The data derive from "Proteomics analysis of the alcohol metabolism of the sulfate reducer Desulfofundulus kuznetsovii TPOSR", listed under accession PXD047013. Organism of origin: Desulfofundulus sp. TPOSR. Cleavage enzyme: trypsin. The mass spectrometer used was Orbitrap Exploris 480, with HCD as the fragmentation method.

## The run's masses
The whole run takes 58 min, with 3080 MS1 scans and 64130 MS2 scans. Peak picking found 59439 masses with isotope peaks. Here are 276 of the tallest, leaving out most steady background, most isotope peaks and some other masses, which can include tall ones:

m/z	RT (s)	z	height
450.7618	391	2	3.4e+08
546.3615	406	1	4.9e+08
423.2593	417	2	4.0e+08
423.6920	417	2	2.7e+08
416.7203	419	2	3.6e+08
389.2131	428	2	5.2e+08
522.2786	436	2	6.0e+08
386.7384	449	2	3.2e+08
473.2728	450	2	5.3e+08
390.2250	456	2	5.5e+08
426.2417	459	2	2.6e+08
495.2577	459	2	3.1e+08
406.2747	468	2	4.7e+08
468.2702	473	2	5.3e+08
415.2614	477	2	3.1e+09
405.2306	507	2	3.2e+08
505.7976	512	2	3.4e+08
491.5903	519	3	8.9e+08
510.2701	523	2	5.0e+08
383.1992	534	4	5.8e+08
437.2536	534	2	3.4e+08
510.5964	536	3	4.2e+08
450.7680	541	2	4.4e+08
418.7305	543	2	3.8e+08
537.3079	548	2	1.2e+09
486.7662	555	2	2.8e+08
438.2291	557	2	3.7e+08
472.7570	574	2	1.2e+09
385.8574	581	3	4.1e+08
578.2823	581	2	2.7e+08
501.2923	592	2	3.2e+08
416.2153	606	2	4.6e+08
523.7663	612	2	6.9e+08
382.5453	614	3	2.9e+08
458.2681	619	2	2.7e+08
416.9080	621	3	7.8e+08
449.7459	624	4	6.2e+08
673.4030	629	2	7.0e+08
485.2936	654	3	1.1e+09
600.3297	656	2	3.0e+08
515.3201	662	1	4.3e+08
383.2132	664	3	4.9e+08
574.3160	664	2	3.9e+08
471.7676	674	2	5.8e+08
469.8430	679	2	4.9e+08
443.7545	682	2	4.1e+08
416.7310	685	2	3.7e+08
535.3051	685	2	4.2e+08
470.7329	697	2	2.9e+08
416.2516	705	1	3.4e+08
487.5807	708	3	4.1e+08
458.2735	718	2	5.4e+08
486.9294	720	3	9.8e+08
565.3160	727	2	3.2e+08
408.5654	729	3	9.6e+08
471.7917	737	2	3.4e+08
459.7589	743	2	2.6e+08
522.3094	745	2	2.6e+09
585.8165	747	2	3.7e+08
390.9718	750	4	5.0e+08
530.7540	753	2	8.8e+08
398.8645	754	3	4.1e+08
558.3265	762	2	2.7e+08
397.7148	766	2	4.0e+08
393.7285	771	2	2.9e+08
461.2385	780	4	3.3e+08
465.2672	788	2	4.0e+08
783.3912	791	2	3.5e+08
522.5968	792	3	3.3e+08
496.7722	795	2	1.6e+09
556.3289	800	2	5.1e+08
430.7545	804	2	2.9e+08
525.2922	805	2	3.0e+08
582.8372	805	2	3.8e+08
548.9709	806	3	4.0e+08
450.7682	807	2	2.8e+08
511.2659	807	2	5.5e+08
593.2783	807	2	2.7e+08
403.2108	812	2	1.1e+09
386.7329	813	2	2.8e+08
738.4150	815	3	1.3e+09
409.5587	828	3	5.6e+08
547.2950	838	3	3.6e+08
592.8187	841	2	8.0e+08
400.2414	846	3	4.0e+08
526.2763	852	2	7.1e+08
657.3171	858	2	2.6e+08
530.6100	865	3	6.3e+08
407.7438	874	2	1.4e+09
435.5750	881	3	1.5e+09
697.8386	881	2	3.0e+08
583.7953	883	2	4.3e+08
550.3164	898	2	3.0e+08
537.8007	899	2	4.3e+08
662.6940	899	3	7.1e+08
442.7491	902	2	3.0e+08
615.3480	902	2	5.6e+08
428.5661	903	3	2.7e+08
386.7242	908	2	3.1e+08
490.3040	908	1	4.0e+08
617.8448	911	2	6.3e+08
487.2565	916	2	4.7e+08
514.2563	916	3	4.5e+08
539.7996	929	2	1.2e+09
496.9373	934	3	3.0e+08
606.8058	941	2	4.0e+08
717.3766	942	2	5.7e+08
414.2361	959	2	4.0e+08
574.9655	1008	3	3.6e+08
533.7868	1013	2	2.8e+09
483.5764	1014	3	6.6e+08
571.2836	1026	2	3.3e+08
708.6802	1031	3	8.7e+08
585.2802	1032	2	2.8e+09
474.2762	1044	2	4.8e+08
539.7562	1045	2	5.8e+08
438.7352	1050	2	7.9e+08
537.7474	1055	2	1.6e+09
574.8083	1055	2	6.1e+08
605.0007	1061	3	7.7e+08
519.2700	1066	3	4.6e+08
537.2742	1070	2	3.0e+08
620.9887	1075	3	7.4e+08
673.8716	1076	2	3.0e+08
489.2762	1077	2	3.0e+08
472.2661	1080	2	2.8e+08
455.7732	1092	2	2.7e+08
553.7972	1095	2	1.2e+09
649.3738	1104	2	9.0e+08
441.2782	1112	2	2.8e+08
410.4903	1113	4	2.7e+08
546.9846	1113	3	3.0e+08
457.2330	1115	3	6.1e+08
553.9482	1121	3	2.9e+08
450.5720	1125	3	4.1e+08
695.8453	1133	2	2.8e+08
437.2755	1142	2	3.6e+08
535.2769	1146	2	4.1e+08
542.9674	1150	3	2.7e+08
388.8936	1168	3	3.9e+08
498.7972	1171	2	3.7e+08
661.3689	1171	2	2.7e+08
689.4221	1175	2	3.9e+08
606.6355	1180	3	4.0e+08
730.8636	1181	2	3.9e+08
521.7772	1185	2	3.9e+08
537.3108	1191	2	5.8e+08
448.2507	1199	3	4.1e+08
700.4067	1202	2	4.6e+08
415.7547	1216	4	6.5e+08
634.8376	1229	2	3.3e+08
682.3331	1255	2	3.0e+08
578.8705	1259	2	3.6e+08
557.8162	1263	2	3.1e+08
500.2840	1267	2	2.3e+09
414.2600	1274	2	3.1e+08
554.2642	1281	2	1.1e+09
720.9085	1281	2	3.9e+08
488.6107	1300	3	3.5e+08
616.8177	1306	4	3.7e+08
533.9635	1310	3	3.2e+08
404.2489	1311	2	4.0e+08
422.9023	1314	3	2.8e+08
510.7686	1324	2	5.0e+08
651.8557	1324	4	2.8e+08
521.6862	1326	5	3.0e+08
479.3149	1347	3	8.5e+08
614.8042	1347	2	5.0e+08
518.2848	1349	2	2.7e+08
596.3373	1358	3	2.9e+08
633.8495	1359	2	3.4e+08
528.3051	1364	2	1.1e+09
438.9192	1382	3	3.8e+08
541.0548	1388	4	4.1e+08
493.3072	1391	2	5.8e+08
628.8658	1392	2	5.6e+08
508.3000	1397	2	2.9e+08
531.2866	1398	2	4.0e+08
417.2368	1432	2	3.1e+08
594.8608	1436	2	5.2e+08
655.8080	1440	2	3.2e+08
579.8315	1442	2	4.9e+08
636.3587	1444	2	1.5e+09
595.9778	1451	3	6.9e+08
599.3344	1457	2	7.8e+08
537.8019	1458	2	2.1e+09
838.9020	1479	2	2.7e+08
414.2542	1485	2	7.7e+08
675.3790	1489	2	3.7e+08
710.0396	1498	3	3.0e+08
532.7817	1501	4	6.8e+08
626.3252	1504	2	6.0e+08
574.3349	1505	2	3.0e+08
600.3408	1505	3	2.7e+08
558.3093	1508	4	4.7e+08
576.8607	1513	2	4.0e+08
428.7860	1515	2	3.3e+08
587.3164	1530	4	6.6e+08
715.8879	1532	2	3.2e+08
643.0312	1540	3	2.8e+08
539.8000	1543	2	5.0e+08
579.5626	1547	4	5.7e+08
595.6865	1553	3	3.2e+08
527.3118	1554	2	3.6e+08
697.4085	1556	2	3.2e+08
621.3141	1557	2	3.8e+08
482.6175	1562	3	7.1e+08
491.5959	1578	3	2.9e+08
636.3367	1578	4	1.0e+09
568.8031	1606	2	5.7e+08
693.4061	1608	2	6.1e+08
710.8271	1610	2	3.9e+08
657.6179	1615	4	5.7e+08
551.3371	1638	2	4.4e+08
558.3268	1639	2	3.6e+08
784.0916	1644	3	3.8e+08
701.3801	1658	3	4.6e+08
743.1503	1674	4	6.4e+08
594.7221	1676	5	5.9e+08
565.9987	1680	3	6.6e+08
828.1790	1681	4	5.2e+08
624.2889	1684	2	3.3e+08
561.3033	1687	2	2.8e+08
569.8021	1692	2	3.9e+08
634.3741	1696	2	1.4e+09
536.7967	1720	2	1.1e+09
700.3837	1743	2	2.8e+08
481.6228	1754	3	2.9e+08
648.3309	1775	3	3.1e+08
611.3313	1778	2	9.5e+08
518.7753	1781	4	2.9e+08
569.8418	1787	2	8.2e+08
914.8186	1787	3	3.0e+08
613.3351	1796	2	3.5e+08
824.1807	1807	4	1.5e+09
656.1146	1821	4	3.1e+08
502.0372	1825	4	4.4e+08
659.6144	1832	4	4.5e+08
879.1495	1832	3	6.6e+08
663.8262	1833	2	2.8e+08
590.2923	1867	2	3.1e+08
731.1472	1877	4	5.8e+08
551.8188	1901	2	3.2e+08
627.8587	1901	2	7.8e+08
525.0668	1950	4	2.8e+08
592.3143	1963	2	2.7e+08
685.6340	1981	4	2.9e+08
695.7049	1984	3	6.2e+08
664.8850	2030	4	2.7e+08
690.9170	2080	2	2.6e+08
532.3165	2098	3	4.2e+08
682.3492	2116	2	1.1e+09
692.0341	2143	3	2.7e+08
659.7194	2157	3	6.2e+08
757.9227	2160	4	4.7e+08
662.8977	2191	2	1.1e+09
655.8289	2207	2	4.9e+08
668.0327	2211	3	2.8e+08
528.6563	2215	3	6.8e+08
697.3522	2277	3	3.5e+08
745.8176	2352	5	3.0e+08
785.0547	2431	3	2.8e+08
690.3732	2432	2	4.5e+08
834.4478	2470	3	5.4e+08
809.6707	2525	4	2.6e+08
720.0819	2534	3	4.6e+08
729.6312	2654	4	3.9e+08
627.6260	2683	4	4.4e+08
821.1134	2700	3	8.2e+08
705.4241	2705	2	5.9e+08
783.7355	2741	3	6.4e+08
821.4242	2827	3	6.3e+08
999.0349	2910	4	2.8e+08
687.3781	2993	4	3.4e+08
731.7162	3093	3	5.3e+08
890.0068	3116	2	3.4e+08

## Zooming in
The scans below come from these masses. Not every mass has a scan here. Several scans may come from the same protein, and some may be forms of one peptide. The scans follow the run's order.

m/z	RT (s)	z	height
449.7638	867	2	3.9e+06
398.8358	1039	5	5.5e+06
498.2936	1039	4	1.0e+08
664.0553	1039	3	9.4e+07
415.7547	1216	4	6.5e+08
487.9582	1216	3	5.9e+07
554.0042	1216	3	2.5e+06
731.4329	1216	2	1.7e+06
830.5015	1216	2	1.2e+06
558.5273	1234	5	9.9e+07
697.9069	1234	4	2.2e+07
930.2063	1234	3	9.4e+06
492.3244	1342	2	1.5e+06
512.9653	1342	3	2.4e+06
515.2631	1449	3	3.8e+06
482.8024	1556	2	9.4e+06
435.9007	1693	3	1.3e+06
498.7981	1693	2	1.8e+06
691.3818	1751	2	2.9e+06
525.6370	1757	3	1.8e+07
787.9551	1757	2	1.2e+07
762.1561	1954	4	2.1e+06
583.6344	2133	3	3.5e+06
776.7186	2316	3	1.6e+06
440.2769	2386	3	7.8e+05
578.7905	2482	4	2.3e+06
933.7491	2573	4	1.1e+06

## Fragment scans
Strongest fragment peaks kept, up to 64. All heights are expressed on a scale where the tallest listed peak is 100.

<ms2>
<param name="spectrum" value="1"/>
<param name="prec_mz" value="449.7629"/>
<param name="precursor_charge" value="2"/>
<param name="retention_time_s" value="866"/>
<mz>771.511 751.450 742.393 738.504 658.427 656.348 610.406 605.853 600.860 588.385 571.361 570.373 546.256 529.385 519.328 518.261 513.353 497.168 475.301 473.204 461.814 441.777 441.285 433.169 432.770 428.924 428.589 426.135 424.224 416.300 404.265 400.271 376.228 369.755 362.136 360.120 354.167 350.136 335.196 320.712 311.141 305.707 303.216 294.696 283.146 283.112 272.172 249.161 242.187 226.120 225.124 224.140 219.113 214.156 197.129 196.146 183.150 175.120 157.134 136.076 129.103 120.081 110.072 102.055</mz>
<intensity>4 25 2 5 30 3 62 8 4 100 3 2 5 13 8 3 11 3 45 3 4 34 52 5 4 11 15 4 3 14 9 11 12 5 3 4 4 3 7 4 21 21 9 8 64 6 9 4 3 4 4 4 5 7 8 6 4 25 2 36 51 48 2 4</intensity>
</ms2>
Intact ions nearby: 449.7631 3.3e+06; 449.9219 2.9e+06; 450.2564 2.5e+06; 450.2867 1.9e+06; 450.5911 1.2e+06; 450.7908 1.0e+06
Putative peptide: FYLATKR - secure, 99%
Source protein: Riboflavin biosynthesis protein RibBA (ribBA, A0A1M6KFX9, Desulfofundulus thermosubterraneus)
Fragment ions:
  120.081 imm(F)
  136.076 imm(Y)
  175.120 y1
  283.146 a2
  294.696 y5²⁺
  303.216 y2
  311.141 b2
  376.228 y6²⁺
  404.265 y3
  424.224 b3
  475.301 y4
  570.373 y5-H2O
  571.361 y5-NH3
  588.385 y5
  751.450 y6
Further peaks fit a co-eluting peptide: M(ox)YDALKPIKPR, 3+, precursor 449.92. Ions: y2 272.172, y3 400.271, b3 426.135, y4 513.353, y5 610.406, y6 738.504

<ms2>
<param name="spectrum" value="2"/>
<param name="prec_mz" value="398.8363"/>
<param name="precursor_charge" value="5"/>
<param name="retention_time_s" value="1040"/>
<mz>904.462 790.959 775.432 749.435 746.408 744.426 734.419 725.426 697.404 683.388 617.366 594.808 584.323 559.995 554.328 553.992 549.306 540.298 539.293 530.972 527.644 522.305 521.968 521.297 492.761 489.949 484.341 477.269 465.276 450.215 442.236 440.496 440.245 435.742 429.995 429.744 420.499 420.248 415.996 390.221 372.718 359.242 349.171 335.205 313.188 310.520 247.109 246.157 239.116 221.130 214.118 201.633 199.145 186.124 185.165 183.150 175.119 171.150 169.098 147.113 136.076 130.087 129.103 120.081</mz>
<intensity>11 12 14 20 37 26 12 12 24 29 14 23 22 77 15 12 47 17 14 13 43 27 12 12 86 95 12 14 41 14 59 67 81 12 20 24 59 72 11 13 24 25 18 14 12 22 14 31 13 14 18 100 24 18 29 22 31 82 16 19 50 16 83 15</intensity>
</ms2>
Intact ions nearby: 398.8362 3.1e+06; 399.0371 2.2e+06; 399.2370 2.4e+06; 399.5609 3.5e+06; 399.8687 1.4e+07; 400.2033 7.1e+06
Putative peptide: VVNPLGRPLDGKGPIKSDK - secure, 99%
Source protein: ATP synthase subunit alpha (atpA, A0A1M6HP06, Desulfofundulus thermosubterraneus)
Fragment ions:
  129.103 y1-H2O
  130.087 y1-NH3
  147.113 y1
  171.150 a2
  199.145 b2
  310.520 y9³⁺
  313.188 b3
  335.205 y6-H2O²⁺
  349.171 y3
  372.718 y7²⁺
  465.276 y9²⁺
  477.269 y4
  489.949 y14³⁺
  522.305 b10-H2O²⁺
  527.644 y15³⁺
  559.995 y16³⁺
  734.419 y14²⁺
  744.426 y7
  790.959 y15²⁺

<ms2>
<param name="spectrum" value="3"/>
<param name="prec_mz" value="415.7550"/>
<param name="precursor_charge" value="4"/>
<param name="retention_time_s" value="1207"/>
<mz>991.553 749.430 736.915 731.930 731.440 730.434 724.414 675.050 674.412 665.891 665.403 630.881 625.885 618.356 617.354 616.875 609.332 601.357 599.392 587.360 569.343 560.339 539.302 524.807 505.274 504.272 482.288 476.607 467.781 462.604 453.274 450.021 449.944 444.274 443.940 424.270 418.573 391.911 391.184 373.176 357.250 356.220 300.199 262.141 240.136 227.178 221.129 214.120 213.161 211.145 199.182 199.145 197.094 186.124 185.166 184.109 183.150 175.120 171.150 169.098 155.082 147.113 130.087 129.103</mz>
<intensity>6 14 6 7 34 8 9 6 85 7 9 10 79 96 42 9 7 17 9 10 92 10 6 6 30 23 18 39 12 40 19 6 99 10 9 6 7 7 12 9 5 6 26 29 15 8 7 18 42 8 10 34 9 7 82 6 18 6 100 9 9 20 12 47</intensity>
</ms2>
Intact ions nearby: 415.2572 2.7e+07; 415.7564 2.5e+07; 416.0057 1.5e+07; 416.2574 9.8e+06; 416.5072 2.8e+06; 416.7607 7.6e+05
Relative to scan 2, the neutral mass is about 330.15 Da lighter. Shared peaks include that scan's b2 and y1. Moved by the same mass, divided by the ion's charge: that scan's y9²⁺ to 300.199 (y6²⁺ here), y14²⁺ to 569.343 (y11²⁺ here), y15²⁺ to 625.885 (y12²⁺ here), y16³⁺ to 449.944 (y13³⁺ here).
Putative peptide: VVNPLGRPLDGKGPIK - probable, 90%
Source protein: ATP synthase subunit alpha (atpA, A0A1M6HP06, Desulfofundulus thermosubterraneus)
Fragment ions:
  129.103 y1-H2O
  130.087 y1-NH3
  147.113 y1
  155.082 GP internal
  171.150 a2
  183.150 PL-CO internal
  186.124 GK internal
  199.145 b2
  211.145 PL internal
  214.120 VN internal
  300.199 y6²⁺
  357.250 y3
  424.270 PLGR internal
  449.944 y13³⁺
  560.339 y11-H2O²⁺
  569.343 y11²⁺
  599.392 y6
  616.875 y12-H2O²⁺
  625.885 y12²⁺
  665.403 y13-H2O²⁺
  674.412 y13²⁺
  731.440 y14²⁺

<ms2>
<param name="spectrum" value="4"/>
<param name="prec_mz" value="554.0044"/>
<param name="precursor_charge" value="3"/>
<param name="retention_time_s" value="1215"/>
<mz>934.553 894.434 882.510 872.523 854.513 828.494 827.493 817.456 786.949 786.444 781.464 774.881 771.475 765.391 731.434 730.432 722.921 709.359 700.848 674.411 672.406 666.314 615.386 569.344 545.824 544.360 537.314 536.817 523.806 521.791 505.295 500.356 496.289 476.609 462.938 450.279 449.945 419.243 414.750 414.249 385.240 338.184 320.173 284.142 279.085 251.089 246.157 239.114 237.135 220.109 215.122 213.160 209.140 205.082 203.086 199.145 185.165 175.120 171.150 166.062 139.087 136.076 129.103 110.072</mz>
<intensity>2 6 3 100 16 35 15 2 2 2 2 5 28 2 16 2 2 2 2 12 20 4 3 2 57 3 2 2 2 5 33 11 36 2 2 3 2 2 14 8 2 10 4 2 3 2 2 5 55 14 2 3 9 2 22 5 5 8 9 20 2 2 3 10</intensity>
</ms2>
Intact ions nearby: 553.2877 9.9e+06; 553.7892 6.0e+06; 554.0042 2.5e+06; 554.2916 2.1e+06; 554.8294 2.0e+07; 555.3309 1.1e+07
The same neutral mass as scan 3, at another charge and at about the same time. Shared peaks include scan 3's b2, y11²⁺, y13²⁺, y13³⁺ and y14²⁺.
Putative peptide: VVNPLGRPLDGKGPIK - probable, 90%
Source protein: ATP synthase subunit alpha (atpA, A0A1M6HP06, Desulfofundulus thermosubterraneus)
Fragment ions:
  129.103 y1-H2O
  171.150 a2
  199.145 b2
  414.249 y8²⁺
  449.945 y13³⁺
  450.279 y13³⁺ M+1
  569.344 y11²⁺
  674.411 y13²⁺
  722.921 y14-NH3²⁺
  731.434 y14²⁺
  827.493 y8
Further peaks fit a co-eluting peptide: VHTVGDILVR, 2+, precursor 554.83. Ions: y1 175.120, b2 237.135, b3 338.184, y4 500.356, y5 615.386, y6 672.406, y7 771.475, y8 872.523

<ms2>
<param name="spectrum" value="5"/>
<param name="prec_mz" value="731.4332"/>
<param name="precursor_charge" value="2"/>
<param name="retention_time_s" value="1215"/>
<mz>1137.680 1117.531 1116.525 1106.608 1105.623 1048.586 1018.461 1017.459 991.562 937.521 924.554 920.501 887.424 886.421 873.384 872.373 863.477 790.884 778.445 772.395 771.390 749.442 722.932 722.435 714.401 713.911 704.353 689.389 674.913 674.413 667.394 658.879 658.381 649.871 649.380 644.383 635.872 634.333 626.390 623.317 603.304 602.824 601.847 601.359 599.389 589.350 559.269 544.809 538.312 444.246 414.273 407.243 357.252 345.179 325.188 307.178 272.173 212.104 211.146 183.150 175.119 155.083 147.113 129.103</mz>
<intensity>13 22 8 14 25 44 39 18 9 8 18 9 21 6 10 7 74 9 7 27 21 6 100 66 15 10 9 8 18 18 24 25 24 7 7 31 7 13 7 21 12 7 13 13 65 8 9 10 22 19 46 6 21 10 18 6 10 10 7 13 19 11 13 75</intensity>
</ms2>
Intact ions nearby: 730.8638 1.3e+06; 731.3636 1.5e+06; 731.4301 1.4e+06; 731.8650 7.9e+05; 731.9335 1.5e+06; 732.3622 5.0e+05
Against scan 3, this peptide measures about 198.14 Da lighter. The two peak together, so the shorter may have broken off the longer in the ion source. The peaks in common include that scan's y1, y3, y6 and y13²⁺.
Putative peptide: NPLGRPLDGKGPIK - secure, 99%
Source protein: ATP synthase subunit alpha (atpA, A0A1M6HP06, Desulfofundulus thermosubterraneus)
Fragment ions:
  129.103 y1-H2O
  147.113 y1
  155.083 GP internal
  183.150 PL-CO internal
  211.146 PL internal
  212.104 b2
  307.178 b3-H2O
  325.188 b3
  357.252 y3
  414.273 y4
  538.312 b5
  599.389 y6
  649.380 b13-H2O²⁺
  649.871 b13-NH3²⁺
  658.381 b13²⁺
  658.879 b13²⁺ M+1
  674.413 y13²⁺
  674.913 y13²⁺ M+1
  722.435 precursor-H2O²⁺
  722.932 precursor-H2O²⁺ M+1
  863.477 b8
  920.501 b9
  924.554 y9
  1048.586 b10
  1105.623 b11
  1137.680 y11

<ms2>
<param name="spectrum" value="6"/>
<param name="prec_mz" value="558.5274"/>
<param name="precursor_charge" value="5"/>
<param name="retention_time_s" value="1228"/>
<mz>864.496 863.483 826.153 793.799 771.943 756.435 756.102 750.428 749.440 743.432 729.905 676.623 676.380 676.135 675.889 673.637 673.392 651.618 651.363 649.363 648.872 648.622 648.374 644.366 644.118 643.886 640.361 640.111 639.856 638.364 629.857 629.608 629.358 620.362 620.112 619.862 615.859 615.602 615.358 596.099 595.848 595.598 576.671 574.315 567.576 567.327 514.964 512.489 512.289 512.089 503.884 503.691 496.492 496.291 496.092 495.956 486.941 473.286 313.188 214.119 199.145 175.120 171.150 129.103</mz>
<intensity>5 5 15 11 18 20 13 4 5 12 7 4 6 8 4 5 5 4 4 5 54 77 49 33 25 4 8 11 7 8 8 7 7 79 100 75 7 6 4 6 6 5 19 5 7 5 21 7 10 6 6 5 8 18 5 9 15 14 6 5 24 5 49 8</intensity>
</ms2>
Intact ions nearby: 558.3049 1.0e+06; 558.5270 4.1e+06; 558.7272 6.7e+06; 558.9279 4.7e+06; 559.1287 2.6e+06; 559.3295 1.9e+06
Against scan 2, this peptide measures about 798.46 Da heavier. Recurring here: scan 2's b2 and b3. Shifted by that mass, divided by the ion's charge: that scan's y7²⁺ to 771.943 (y13²⁺ here), y9²⁺ to 864.496 (y15²⁺ here), y9³⁺ to 576.671 (y15³⁺ here), y14³⁺ to 756.102 (y20³⁺ here), y15³⁺ to 793.799 (y21³⁺ here).
Putative peptide: VVNPLGRPLDGKGPIKSDKFRPIER - probable, 90%
Source protein: ATP synthase subunit alpha (atpA, A0A1M6HP06, Desulfofundulus thermosubterraneus)
Fragment ions:
  171.150 a2
  175.120 y1
  199.145 b2
  313.188 b3
  473.286 y7²⁺
  495.956 y12³⁺
  496.092 y22⁵⁺
  496.291 y4-H2O
  514.964 y13³⁺
  574.315 y9²⁺
  576.671 y15³⁺
  615.358 b18³⁺
  629.358 y10-H2O²⁺
  629.857 y10-NH3²⁺
  638.364 y10²⁺
  743.432 y12²⁺
  756.102 y20³⁺
  756.435 y20³⁺ M+1
  771.943 y13²⁺
  793.799 y21³⁺
  826.153 y22³⁺
  864.496 y15²⁺

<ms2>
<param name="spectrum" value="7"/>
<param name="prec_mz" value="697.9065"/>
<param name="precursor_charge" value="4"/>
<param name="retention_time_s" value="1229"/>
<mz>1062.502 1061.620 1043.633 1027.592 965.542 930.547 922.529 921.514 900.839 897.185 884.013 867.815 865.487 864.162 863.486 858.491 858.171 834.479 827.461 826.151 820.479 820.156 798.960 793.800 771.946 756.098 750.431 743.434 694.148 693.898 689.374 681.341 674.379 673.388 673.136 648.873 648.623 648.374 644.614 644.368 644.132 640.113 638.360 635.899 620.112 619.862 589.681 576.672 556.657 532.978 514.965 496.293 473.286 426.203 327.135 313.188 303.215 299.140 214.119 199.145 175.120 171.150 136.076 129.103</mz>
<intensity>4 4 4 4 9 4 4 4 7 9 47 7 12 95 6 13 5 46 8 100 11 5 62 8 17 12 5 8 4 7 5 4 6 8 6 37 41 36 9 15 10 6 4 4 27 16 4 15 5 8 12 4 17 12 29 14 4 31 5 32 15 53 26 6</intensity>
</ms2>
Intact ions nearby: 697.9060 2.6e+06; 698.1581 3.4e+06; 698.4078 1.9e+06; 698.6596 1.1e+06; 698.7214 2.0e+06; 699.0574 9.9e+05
The same neutral mass as scan 6, in a different charge state and at about the same time. The peaks in common include scan 6's y10²⁺, y12²⁺, y13²⁺, y13³⁺, y15³⁺, y20³⁺, y21³⁺ and y22³⁺.
Putative peptide: VVNPLGRPLDGKGPIKSDKFRPIER - probable, 90%
Source protein: ATP synthase subunit alpha (atpA, A0A1M6HP06, Desulfofundulus thermosubterraneus)
Fragment ions:
  171.150 a2
  175.120 y1
  199.145 b2
  214.119 VN internal
  313.188 b3
  473.286 y7²⁺
  496.293 y4-H2O
  514.965 y13³⁺
  576.672 y15³⁺
  619.862 y22⁴⁺
  620.112 y22⁴⁺ M+1
  638.360 y10²⁺
  648.374 y23⁴⁺
  648.623 y23⁴⁺ M+1
  648.873 y23⁴⁺ M+2
  673.136 y24⁴⁺
  673.388 y24⁴⁺ M+1
  743.434 y12²⁺
  756.098 y20³⁺
  771.946 y13²⁺
  793.800 y21³⁺
  826.151 y22³⁺
  864.162 y23³⁺
  897.185 y24³⁺
  922.529 b18²⁺
  1061.620 b10

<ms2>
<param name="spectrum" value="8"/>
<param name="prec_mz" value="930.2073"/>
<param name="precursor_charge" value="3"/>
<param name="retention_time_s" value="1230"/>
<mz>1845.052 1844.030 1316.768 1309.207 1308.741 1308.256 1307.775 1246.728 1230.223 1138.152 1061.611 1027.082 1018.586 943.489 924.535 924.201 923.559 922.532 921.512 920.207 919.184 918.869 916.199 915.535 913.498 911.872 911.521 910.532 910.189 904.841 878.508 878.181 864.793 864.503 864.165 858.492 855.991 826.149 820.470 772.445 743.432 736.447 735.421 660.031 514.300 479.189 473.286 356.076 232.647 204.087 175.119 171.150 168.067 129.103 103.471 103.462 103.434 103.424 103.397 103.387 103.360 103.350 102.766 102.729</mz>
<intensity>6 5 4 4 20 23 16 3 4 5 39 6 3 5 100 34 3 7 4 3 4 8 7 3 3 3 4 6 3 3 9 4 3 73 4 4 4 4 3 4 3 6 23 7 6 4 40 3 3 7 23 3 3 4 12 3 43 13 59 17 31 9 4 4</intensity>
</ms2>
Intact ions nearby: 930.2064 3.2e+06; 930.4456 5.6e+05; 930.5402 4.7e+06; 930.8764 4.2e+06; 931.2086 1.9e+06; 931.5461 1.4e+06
Same neutral mass as scan 6, in a different charge state and at about the same time. Recurring here: that scan's y1, y7²⁺, y12²⁺, y15²⁺ and y22³⁺.
Putative peptide: VVNPLGRPLDGKGPIKSDKFRPIER - probable, 90%
Source protein: ATP synthase subunit alpha (atpA, A0A1M6HP06, Desulfofundulus thermosubterraneus)
Fragment ions:
  171.150 a2
  175.119 y1
  473.286 y7²⁺
  514.300 y4
  736.447 b7
  743.432 y12²⁺
  826.149 y22³⁺
  864.165 y23³⁺
  864.503 y15²⁺
  913.498 y16-NH3²⁺
  922.532 b18²⁺
  924.201 precursor-H2O³⁺
  924.535 precursor-NH3³⁺
  1027.082 y18²⁺
  1061.611 b10
  1138.152 b21²⁺
  1246.728 b12
  1844.030 b18

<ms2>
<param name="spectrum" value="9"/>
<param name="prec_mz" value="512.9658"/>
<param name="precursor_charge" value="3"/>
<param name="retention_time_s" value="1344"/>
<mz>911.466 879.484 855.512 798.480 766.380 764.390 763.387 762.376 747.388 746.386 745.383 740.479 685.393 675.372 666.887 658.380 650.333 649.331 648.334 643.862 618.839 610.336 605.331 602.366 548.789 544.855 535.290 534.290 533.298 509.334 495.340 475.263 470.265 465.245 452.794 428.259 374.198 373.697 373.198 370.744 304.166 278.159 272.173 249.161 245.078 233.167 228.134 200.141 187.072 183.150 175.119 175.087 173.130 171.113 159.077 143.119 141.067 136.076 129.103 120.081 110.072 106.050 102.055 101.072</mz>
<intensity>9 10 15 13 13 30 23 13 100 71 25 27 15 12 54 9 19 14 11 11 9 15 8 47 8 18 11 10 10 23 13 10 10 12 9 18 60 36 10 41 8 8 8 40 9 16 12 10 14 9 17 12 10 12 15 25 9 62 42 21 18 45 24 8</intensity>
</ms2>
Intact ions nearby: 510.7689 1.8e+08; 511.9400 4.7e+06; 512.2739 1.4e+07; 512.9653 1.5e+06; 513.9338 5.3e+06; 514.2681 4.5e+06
Putative peptide: KKLGHLLNIADEVS - secure, 99%
Source protein: Riboflavin biosynthesis protein RibBA (ribBA, A0A1M6KFX9, Desulfofundulus thermosubterraneus)
Fragment ions:
  102.055 imm(E)
  106.050 y1
  110.072 imm(H)
  129.103 b2²⁺
  452.794 b8²⁺
  470.265 y13³⁺
  509.334 b9²⁺
  544.855 b10²⁺
  602.366 b11²⁺
  658.380 b12-NH3²⁺
  666.887 b12²⁺

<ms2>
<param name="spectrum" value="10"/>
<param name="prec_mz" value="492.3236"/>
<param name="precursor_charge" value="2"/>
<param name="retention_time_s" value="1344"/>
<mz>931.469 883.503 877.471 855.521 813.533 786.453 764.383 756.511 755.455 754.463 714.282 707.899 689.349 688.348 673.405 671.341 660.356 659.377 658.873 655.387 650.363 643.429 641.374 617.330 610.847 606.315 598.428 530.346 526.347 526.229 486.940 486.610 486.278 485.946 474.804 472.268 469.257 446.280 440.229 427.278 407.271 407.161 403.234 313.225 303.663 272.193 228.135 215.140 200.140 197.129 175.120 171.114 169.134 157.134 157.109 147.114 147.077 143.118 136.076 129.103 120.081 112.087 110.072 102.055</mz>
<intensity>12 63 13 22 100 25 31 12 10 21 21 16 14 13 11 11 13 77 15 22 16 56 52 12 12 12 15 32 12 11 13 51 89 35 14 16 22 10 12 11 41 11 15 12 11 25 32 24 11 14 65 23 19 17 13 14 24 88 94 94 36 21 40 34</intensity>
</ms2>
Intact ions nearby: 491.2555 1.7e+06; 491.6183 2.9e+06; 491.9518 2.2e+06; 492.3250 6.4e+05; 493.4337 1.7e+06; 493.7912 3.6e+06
Putative peptide: GIGLLNKIR - favoured, 80%
Source protein: Riboflavin biosynthesis protein RibBA (ribBA, A0A1M6KFX9, Desulfofundulus thermosubterraneus), if the peptide is right
Fragment ions:
  112.087 imm(R-NH3)
  143.118 a2
  157.109 y1-H2O
  171.114 b2
  175.120 y1
  200.140 a3
  228.135 b3
  407.271 y7²⁺
  530.346 y4
  643.429 y5
  756.511 y6
  813.533 y7

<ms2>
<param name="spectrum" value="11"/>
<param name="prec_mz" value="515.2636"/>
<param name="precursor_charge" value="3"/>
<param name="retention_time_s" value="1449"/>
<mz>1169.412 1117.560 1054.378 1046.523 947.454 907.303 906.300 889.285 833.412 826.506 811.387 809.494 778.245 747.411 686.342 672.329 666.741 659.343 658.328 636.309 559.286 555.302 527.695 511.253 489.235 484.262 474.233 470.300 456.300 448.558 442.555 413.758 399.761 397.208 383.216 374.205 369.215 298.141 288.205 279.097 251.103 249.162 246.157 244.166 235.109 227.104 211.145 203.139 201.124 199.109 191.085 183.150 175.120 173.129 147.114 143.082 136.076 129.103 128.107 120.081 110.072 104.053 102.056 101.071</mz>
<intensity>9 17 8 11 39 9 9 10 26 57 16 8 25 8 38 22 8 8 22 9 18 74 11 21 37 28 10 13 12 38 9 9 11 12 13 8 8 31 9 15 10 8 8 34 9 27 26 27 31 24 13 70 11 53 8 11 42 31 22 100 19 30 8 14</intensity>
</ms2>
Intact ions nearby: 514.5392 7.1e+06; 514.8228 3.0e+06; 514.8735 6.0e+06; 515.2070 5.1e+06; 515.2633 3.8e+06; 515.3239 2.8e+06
Putative peptide: VTPEAVNFMATHAR - secure, 99%
Source protein: Riboflavin biosynthesis protein RibBA (ribBA, A0A1M6KFX9, Desulfofundulus thermosubterraneus)
Fragment ions:
  102.056 imm(E)
  104.053 imm(M)
  110.072 imm(H)
  120.081 imm(F)
  173.129 a2
  175.120 y1
  201.124 b2
  246.157 y2
  298.141 PEA internal
  383.216 y3
  397.208 PEAV internal
  448.558 y12³⁺
  474.233 y8²⁺
  484.262 y4
  511.253 PEAVN internal
  555.302 y5
  559.286 y10²⁺
  672.329 y12²⁺
  686.342 y6
  833.412 y7
  947.454 y8
  1046.523 y9
  1117.560 y10

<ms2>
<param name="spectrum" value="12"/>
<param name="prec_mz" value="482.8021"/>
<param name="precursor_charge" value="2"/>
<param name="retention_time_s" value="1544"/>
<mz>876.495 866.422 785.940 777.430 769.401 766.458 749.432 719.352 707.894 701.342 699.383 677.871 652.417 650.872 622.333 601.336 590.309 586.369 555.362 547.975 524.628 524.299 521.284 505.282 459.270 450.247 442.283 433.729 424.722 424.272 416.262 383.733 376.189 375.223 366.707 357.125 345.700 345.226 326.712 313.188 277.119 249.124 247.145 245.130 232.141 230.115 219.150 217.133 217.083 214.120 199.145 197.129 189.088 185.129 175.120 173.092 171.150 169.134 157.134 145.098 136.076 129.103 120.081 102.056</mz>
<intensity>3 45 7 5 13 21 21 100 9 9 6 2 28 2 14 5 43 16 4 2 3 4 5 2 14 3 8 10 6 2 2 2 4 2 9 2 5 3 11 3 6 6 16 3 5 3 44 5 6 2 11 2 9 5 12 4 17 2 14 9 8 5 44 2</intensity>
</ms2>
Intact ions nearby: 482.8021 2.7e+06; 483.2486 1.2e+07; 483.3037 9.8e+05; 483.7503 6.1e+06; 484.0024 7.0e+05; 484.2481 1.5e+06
Compared with scan 3, this peptide measures about 695.40 Da lighter. Recurring here: scan 3's b2. Shifted by that mass, divided by the ion's charge: that scan's y13²⁺ to 326.712 (y6²⁺ here), y14²⁺ to 383.733 (y7²⁺ here).
Putative peptide: VVNPLGRPL - probable, 95%
Source protein: ATP synthase subunit alpha (atpA, A0A1M6HP06, Desulfofundulus thermosubterraneus)
Fragment ions:
  171.150 a2
  199.145 b2
  313.188 b3
  326.712 y6²⁺
  375.223 y7-NH3²⁺
  383.733 y7²⁺
  442.283 y4
  555.362 y5
  652.417 y6
  749.432 y7-NH3
  766.458 y7

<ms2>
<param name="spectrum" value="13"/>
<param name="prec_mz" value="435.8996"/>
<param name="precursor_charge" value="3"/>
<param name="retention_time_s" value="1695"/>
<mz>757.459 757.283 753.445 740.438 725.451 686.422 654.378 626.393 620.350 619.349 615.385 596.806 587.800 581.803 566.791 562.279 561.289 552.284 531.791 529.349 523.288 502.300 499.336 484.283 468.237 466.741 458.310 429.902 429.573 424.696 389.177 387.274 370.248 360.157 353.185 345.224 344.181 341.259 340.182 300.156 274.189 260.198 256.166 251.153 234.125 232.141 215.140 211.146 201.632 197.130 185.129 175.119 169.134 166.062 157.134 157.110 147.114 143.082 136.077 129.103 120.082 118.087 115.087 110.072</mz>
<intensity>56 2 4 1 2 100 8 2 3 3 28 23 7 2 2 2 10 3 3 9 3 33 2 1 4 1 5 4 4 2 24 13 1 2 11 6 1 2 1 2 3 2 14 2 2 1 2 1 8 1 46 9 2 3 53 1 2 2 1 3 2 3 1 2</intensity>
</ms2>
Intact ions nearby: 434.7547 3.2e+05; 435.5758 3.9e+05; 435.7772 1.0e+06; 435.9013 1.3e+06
Putative peptide: IASVPVGDALIGR, carrying a calcium ion in place of two protons (+37.947 Da) at an undetermined site - probable, 90%
Source protein: ATP synthase subunit alpha (atpA, A0A1M6HP06, Desulfofundulus thermosubterraneus)
Fragment ions:
  157.110 y1-H2O
  157.134 a2
  175.119 y1
  185.129 b2
  232.141 y2
  345.224 y3
  429.902 precursor-H2O³⁺
  458.310 y4
  468.237 y9²⁺
  529.349 y5
  552.284 y11-H2O²⁺
  561.289 y11²⁺
  587.800 y12-H2O²⁺
  596.806 y12²⁺

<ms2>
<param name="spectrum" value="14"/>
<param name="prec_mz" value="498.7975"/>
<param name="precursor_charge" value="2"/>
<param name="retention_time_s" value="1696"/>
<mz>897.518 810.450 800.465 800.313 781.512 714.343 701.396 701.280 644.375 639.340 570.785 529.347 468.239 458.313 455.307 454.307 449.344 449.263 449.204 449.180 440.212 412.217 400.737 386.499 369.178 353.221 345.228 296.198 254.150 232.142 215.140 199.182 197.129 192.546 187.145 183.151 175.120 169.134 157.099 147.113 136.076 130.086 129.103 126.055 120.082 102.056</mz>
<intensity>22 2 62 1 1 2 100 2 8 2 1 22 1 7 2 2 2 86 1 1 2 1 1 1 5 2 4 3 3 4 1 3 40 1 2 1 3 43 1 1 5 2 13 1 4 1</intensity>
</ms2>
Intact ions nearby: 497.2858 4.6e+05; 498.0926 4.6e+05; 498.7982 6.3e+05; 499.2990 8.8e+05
Against scan 13, the neutral mass is about 309.10 Da lighter. The two peak together, so the shorter may have broken off the longer in the ion source. Shared peaks include that scan's y1, y2, y3, y4 and y5.
Putative peptide: VPVGDALIGR - secure, 99%
Source protein: ATP synthase subunit alpha (atpA, A0A1M6HP06, Desulfofundulus thermosubterraneus)
Fragment ions:
  129.103 VG-CO internal
  157.099 VG internal
  169.134 a2
  175.120 y1
  197.129 b2
  232.142 y2
  254.150 PVG internal
  296.198 b3
  345.228 y3
  353.221 b4
  369.178 PVGD internal
  400.737 y8²⁺
  440.212 PVGDA internal
  449.263 y9²⁺
  458.313 y4
  529.347 y5
  644.375 y6
  701.396 y7
  800.465 y8
  897.518 y9

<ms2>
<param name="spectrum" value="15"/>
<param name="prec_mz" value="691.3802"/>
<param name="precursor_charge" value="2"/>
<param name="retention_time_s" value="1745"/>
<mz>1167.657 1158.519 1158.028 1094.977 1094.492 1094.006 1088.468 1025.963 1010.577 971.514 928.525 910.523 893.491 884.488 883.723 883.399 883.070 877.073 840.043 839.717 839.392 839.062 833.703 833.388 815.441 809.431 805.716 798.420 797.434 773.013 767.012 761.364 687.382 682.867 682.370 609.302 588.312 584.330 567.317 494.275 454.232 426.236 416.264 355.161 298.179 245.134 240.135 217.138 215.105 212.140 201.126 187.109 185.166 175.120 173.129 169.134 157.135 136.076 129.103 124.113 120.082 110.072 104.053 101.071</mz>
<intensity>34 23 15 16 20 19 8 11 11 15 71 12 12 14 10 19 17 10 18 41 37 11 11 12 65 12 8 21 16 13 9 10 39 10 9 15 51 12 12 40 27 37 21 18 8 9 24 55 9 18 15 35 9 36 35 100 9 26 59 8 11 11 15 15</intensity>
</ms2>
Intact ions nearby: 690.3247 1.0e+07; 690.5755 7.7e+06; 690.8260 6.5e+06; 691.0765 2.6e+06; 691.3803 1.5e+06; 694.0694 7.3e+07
Putative peptide: DVGT(-h2o)VIQVGDGIAR - probable, 85%
Source protein: ATP synthase subunit alpha (atpA, A0A1M6HP06, Desulfofundulus thermosubterraneus)
Fragment ions:
  101.071 imm(Q)
  175.120 y1
  187.109 a2
  215.105 b2
  240.135 VGT(-h2o) internal
  355.161 b4
  416.264 y4
  426.236 a5
  454.232 b5
  567.317 b6
  584.330 y12²⁺
  588.312 y6
  682.370 precursor-H2O²⁺
  682.867 precursor-NH3²⁺
  687.382 y7
  797.434 y8-H2O
  798.420 y8-NH3
  815.441 y8
  910.523 y9-H2O
  928.525 y9
  1010.577 y10-NH3
  1167.657 y12

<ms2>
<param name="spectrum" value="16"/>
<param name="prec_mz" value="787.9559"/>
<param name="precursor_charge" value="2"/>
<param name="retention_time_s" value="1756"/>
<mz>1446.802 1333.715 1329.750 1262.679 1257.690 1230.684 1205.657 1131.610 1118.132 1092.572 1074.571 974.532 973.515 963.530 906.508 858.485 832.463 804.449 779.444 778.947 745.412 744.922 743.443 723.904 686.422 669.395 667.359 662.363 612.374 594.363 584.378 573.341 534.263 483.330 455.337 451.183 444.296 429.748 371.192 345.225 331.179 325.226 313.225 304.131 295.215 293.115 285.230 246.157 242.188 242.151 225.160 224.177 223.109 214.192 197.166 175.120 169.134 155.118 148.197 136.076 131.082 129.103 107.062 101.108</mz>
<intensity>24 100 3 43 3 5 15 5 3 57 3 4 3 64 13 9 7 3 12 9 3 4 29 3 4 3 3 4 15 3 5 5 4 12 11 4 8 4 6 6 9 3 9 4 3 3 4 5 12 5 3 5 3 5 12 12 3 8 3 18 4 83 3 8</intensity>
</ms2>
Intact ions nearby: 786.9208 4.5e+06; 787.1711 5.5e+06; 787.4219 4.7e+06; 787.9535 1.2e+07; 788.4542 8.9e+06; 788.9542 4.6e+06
Putative peptide: KIAGLEGYGLEVVAR - secure, 99%
Source protein: Riboflavin biosynthesis protein RibBA (ribBA, A0A1M6KFX9, Desulfofundulus thermosubterraneus)
Fragment ions:
  101.108 a1
  136.076 imm(Y)
  175.120 y1
  214.192 a2
  224.177 b2-H2O
  225.160 b2-NH3
  242.151 IAG internal
  242.188 b2
  246.157 y2
  285.230 a3
  295.215 b3-H2O
  313.225 b3
  345.225 y3
  371.192 AGLE internal
  444.296 y4
  455.337 a5
  483.330 b5
  573.341 y5
  584.378 a6
  594.363 b6-H2O
  612.374 b6
  667.359 y13²⁺
  669.395 b7
  686.422 y6
  723.904 y14²⁺
  743.443 y7
  778.947 precursor-H2O²⁺
  779.444 precursor-NH3²⁺
  832.463 b8
  906.508 y8
  963.530 y9
  1074.571 y10-H2O
  1092.572 y10
  1131.610 b11
  1205.657 y11
  1230.684 b12
  1262.679 y12
  1329.750 b13
  1333.715 y13
  1446.802 y14

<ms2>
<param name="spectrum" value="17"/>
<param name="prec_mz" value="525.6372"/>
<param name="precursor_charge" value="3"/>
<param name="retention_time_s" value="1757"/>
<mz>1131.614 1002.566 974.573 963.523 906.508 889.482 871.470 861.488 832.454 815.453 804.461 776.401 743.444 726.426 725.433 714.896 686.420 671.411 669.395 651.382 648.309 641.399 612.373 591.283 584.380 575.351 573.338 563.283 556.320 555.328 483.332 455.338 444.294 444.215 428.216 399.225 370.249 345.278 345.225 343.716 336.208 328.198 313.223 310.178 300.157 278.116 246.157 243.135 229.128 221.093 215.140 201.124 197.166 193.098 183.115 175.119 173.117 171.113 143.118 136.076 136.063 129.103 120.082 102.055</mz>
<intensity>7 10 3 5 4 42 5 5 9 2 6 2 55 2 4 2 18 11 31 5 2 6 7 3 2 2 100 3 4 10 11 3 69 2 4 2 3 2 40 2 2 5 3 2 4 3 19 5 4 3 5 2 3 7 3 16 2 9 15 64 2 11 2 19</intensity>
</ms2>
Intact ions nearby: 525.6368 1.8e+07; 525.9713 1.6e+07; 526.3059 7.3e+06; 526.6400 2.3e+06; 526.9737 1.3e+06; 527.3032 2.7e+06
Same neutral mass as scan 16, at another charge and at about the same time. Recurring here: that scan's y2, y3, y4, y5, y6, y7, y8 and y9.
Putative peptide: KIAGLEGYGLEVVAR - secure, 99%
Source protein: Riboflavin biosynthesis protein RibBA (ribBA, A0A1M6KFX9, Desulfofundulus thermosubterraneus)
Fragment ions:
  102.055 imm(E)
  136.076 imm(Y)
  143.118 GL-CO internal
  171.113 GL internal
  173.117 y3²⁺
  175.119 y1
  193.098 GY-CO internal
  215.140 LE-CO internal
  221.093 GY internal
  229.128 y2-NH3
  243.135 LE internal
  246.157 y2
  278.116 GYG internal
  300.157 GLE internal
  313.223 b3
  328.198 y3-NH3
  343.716 y6²⁺
  345.225 y3
  370.249 b4
  399.225 GLEV internal
  444.294 y4
  455.338 a5
  483.332 b5
  555.328 y5-H2O
  573.338 y5
  584.380 a6
  612.373 b6
  641.399 a7
  651.382 b7-H2O
  669.395 b7
  686.420 y6
  714.896 y14-H2O²⁺
  725.433 y7-H2O
  743.444 y7
  804.461 a8
  832.454 b8
  861.488 a9
  871.470 b9-H2O
  889.482 b9
  906.508 y8
  963.523 y9
  974.573 a10
  1002.566 b10
  1131.614 b11

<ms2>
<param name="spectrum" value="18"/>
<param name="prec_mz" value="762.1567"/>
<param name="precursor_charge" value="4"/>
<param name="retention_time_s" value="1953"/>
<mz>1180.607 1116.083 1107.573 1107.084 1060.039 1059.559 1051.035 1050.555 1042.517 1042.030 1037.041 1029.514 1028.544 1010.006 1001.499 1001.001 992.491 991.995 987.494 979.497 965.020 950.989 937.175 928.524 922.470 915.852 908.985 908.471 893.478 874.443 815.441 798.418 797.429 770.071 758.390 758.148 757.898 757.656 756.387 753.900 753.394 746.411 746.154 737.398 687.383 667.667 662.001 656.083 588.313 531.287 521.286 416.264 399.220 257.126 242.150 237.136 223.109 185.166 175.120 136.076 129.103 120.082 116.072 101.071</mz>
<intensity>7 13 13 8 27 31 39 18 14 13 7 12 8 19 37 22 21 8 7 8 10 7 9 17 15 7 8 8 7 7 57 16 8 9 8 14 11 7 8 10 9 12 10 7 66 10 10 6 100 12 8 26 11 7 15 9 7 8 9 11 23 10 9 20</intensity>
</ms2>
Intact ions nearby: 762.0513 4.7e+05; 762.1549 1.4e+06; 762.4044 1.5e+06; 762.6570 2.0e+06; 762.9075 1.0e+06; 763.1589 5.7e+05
Against scan 15, the neutral mass is about 1663.85 Da heavier. The peaks in common include scan 15's y1, y4, y6, y7, y8 and y9.
Putative peptide: QQIEKYQAQIEMRDVGTVIQVGDGIAR - probable, 90%
Source protein: ATP synthase subunit alpha (atpA, A0A1M6HP06, Desulfofundulus thermosubterraneus)
Fragment ions:
  101.071 a1
  136.076 imm(Y)
  175.120 y1
  242.150 QI internal
  257.126 b2
  399.220 y8-H2O²⁺
  416.264 y4
  531.287 y5
  588.313 y6
  687.383 y7
  757.656 precursor-H2O⁴⁺
  757.898 precursor-NH3⁴⁺
  758.148 precursor-NH3⁴⁺ M+1
  797.429 y8-H2O
  798.418 y8-NH3
  815.441 y8
  908.471 y17²⁺
  928.524 y9
  965.020 y18²⁺
  1001.001 b17-H2O²⁺
  1001.499 b17-NH3²⁺
  1010.006 b17²⁺
  1051.035 b18-NH3²⁺
  1107.084 b19-H2O²⁺
  1107.573 b19-NH3²⁺
  1116.083 b19²⁺

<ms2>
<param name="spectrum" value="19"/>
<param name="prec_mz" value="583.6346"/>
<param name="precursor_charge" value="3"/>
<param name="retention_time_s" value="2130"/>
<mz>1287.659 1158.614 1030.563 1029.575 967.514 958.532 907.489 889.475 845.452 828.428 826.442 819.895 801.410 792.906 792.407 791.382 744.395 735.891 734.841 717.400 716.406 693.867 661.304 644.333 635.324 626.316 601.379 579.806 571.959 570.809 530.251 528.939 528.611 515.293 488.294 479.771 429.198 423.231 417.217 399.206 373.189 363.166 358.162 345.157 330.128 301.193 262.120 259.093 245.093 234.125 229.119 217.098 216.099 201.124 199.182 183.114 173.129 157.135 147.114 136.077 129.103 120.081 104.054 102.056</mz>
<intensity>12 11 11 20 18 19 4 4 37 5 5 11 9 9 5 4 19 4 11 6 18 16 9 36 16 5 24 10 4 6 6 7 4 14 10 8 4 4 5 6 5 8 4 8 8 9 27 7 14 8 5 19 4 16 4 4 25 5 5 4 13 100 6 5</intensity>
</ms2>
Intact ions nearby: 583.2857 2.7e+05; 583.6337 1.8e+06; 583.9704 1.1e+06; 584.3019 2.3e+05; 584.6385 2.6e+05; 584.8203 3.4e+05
Putative peptide: FNTVEEAIEDIRQGK - secure, 99%
Source protein: Riboflavin biosynthesis protein RibBA (ribBA, A0A1M6KFX9, Desulfofundulus thermosubterraneus)
Fragment ions:
  102.056 imm(E)
  120.081 imm(F)
  129.103 y1-H2O
  147.114 y1
  173.129 TV-CO internal
  183.114 TV-H2O internal
  201.124 TV internal
  216.099 NT internal
  229.119 VE internal
  234.125 a2
  245.093 b2-NH3
  259.093 EE internal
  262.120 b2
  301.193 y5²⁺
  345.157 b3-H2O
  358.162 VEE internal
  363.166 b3
  423.231 y7²⁺
  429.198 VEEA internal
  479.771 y8²⁺
  488.294 y4
  515.293 y9²⁺
  570.809 y10-H2O²⁺
  579.806 y10²⁺
  601.379 y5
  635.324 y11-H2O²⁺
  644.333 y11²⁺
  693.867 y12²⁺
  716.406 y6
  744.395 y13²⁺
  792.407 y14-H2O²⁺
  792.906 y14-NH3²⁺
  801.410 y14²⁺
  828.428 y7-NH3
  845.452 y7
  958.532 y8
  1029.575 y9
  1158.614 y10
  1287.659 y11

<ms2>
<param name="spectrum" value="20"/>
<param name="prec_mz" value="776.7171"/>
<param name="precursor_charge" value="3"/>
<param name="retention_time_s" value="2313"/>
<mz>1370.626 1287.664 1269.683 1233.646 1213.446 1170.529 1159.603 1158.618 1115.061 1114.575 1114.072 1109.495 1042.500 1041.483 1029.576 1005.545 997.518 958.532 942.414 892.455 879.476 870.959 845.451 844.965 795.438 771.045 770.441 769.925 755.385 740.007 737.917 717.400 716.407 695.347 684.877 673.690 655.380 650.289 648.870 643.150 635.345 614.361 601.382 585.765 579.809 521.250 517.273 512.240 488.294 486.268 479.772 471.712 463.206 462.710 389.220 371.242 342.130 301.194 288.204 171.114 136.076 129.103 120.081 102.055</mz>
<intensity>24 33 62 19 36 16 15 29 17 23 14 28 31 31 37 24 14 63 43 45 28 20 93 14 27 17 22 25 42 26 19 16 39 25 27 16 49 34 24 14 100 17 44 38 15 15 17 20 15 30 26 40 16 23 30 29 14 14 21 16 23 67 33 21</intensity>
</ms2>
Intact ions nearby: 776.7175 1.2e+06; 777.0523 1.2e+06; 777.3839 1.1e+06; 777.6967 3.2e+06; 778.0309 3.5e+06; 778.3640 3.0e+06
Against scan 19, the neutral mass is about 579.25 Da heavier. Recurring here: that scan's y6, y7, y8, y8²⁺, y9, y10, y10²⁺ and y11. Moved by the same mass: scan 19's b3 to 942.414 (b7 here).
Putative peptide: M(ox)EFRFNTVEEAIEDIRQGK - secure, 99%
Source protein: Riboflavin biosynthesis protein RibBA (ribBA, A0A1M6KFX9, Desulfofundulus thermosubterraneus)
Fragment ions:
  102.055 imm(E)
  120.081 imm(F)
  129.103 y1-H2O
  301.194 y5²⁺
  462.710 b7-H2O²⁺
  463.206 b7-NH3²⁺
  471.712 b7²⁺
  479.772 y8²⁺
  488.294 y4
  512.240 b8-H2O²⁺
  521.250 b8²⁺
  579.809 y10²⁺
  585.765 b9²⁺
  601.382 y5
  650.289 b10²⁺
  716.407 y6
  755.385 precursor-CH4SO³⁺
  771.045 precursor-NH3³⁺
  845.451 y7
  942.414 b7
  958.532 y8
  1029.576 y9
  1041.483 b8
  1158.618 y10
  1170.529 b9
  1287.664 y11
  1370.626 b11

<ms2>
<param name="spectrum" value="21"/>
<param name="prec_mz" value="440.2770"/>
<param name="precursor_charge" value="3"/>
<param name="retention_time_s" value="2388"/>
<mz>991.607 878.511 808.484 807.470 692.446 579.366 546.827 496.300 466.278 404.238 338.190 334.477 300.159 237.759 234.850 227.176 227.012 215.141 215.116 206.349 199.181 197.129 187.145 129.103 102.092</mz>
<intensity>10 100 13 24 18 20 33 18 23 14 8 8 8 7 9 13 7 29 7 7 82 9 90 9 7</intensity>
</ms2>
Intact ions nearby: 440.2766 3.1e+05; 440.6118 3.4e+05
Putative peptide: IITIADLIKYR - secure, 99%
Source protein: Riboflavin biosynthesis protein RibBA (ribBA, A0A1M6KFX9, Desulfofundulus thermosubterraneus)
Fragment ions:
  187.145 IT-CO internal
  197.129 IT-H2O internal
  199.181 a2
  215.141 IT internal
  227.176 b2
  300.159 IAD internal
  404.238 y6²⁺
  466.278 y3
  496.300 y8²⁺
  546.827 y9²⁺
  579.366 y4
  692.446 y5
  807.470 y6
  878.511 y7
  991.607 y8

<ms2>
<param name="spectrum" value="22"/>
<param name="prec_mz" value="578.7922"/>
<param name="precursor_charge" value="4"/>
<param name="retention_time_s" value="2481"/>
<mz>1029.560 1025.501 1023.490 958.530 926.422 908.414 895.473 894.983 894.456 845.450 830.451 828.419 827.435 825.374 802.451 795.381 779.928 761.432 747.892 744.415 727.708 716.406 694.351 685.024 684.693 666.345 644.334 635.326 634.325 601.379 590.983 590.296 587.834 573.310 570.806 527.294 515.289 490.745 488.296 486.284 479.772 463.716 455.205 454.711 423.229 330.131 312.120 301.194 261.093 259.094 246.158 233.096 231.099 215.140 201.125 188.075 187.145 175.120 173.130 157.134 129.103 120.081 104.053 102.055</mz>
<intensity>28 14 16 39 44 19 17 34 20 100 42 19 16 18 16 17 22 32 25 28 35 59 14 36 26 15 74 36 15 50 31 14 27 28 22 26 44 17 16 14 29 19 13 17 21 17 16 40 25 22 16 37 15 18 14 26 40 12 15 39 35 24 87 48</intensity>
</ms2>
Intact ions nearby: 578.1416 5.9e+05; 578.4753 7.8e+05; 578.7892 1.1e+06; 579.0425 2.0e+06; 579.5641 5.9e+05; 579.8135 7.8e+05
Compared with scan 20, this peptide measures about 15.99 Da lighter. Shared peaks include scan 20's y4, y5, y5²⁺, y6, y7, y8, y8²⁺ and y9. Shifted by that mass, divided by the ion's charge: scan 20's b7 to 926.422, b7²⁺ to 463.716, b8 to 1025.501.
Putative peptide: MEFRFNTVEEAIEDIRQGK - secure, 99%
Source protein: Riboflavin biosynthesis protein RibBA (ribBA, A0A1M6KFX9, Desulfofundulus thermosubterraneus)
Fragment ions:
  102.055 imm(E)
  104.053 imm(M)
  120.081 imm(F)
  129.103 y1-H2O
  173.130 TV-CO internal
  201.125 TV internal
  231.099 EE-CO internal
  233.096 a2
  259.094 EE internal
  261.093 b2
  301.194 y5²⁺
  312.120 EEA-H2O internal
  330.131 EEA internal
  423.229 y7²⁺
  454.711 b7-H2O²⁺
  455.205 b7-NH3²⁺
  463.716 b7²⁺
  479.772 y8²⁺
  488.296 y4
  515.289 y9²⁺
  570.806 y10-H2O²⁺
  601.379 y5
  635.326 y11-H2O²⁺
  644.334 y11²⁺
  684.693 y17³⁺
  685.024 y17³⁺ M+1
  716.406 y6
  727.708 y18³⁺
  825.374 b6
  827.435 y7-H2O
  828.419 y7-NH3
  845.450 y7
  908.414 b7-H2O
  926.422 b7
  958.530 y8
  1025.501 b8
  1029.560 y9

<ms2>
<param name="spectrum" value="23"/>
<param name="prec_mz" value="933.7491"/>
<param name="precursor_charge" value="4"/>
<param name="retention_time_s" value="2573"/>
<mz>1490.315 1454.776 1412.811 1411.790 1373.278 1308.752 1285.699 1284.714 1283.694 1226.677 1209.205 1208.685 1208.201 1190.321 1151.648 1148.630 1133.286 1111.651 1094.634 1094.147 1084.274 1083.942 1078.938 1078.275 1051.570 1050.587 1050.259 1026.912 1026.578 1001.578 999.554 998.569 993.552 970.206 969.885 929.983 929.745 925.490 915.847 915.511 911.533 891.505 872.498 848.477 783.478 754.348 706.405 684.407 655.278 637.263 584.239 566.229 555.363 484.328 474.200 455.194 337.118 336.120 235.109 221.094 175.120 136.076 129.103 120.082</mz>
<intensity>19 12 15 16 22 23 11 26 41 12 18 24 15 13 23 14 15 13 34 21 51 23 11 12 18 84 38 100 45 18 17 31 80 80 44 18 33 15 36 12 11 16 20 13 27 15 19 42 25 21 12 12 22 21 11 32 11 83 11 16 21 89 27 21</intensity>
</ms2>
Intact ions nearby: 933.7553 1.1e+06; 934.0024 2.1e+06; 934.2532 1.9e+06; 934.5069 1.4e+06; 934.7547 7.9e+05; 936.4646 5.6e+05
Putative peptide: YGDFTAVAYESLLDGKGHLALVKGDLSQVEAPLVR - secure, 99%
Source protein: Riboflavin biosynthesis protein RibBA (ribBA, A0A1M6KFX9, Desulfofundulus thermosubterraneus)
Fragment ions:
  120.082 imm(F)
  136.076 imm(Y)
  175.120 y1
  221.094 b2
  235.109 AY internal
  336.120 b3
  484.328 y4
  555.363 y5
  566.229 b5-H2O
  584.239 b5
  637.263 b6-H2O
  655.278 b6
  684.407 y6
  706.405 y13²⁺
  754.348 b7
  783.478 y7
  872.498 y25³⁺
  911.533 y8
  915.511 y26³⁺
  915.847 y26³⁺ M+1
  969.885 y27³⁺
  993.552 y28³⁺
  998.569 y9
  1001.578 y19²⁺
  1026.578 y29³⁺
  1026.912 y29³⁺ M+1
  1050.259 y30³⁺
  1050.587 y30³⁺ M+1
  1083.942 y31³⁺
  1084.274 y31³⁺ M+1
  1094.147 y21²⁺
  1094.634 y10-NH3
  1111.651 y10
  1151.648 y22²⁺
  1190.321 y34³⁺
  1208.201 y23²⁺
  1208.685 y11-H2O
  1226.677 y11
  1283.694 y12
  1411.790 y13

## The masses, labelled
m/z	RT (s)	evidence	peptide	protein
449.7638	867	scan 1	FYLATKR	ribBA
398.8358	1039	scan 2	VVNPLGRPLDGKGPIKSDK	atpA
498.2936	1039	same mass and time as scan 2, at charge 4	VVNPLGRPLDGKGPIKSDK	atpA
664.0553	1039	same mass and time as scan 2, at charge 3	VVNPLGRPLDGKGPIKSDK	atpA
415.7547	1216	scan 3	VVNPLGRPLDGKGPIK	atpA
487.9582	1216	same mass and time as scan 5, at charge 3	NPLGRPLDGKGPIK	atpA
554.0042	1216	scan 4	VVNPLGRPLDGKGPIK	atpA
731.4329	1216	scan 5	NPLGRPLDGKGPIK	atpA
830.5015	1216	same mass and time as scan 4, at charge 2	VVNPLGRPLDGKGPIK	atpA
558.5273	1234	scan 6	VVNPLGRPLDGKGPIKSDKFRPIER	atpA
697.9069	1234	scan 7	VVNPLGRPLDGKGPIKSDKFRPIER	atpA
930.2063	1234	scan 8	VVNPLGRPLDGKGPIKSDKFRPIER	atpA
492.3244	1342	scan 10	GIGLLNKIR (uncertain)	ribBA, if the peptide is right
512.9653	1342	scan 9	KKLGHLLNIADEVS	ribBA
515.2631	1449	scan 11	VTPEAVNFMATHAR	ribBA
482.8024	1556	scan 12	VVNPLGRPL	atpA
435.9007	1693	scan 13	IASVPVGDALIGR + a calcium ion in place of two protons (+37.947 Da) (site open)	atpA
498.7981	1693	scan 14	VPVGDALIGR	atpA
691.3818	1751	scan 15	DVGT(-h2o)VIQVGDGIAR	atpA
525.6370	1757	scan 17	KIAGLEGYGLEVVAR	ribBA
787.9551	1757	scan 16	KIAGLEGYGLEVVAR	ribBA
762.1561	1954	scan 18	QQIEKYQAQIEMRDVGTVIQVGDGIAR	atpA
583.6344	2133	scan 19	FNTVEEAIEDIRQGK	ribBA
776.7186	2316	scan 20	M(ox)EFRFNTVEEAIEDIRQGK	ribBA
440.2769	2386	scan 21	IITIADLIKYR	ribBA
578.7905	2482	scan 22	MEFRFNTVEEAIEDIRQGK	ribBA
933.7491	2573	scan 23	YGDFTAVAYESLLDGKGHLALVKGDLSQVEAPLVR	ribBA

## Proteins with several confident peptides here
- Scans 1, 9, 11, 16, 17, 19, 20, 21, 22 and 23: 8 peptides of Riboflavin biosynthesis protein RibBA (ribBA, A0A1M6KFX9, Desulfofundulus thermosubterraneus). These scans cover residues 1-19, 42-55, 190-200, 219-253, 358-372 and 385-405 of its 405 residues. Scan 10 may belong here too.
- Scans 2, 3, 4, 5, 6, 7, 8, 12, 13, 14, 15 and 18: 9 peptides of ATP synthase subunit alpha (atpA, A0A1M6HP06, Desulfofundulus thermosubterraneus). These scans cover residues 12-38 and 98-135 of its 509 residues.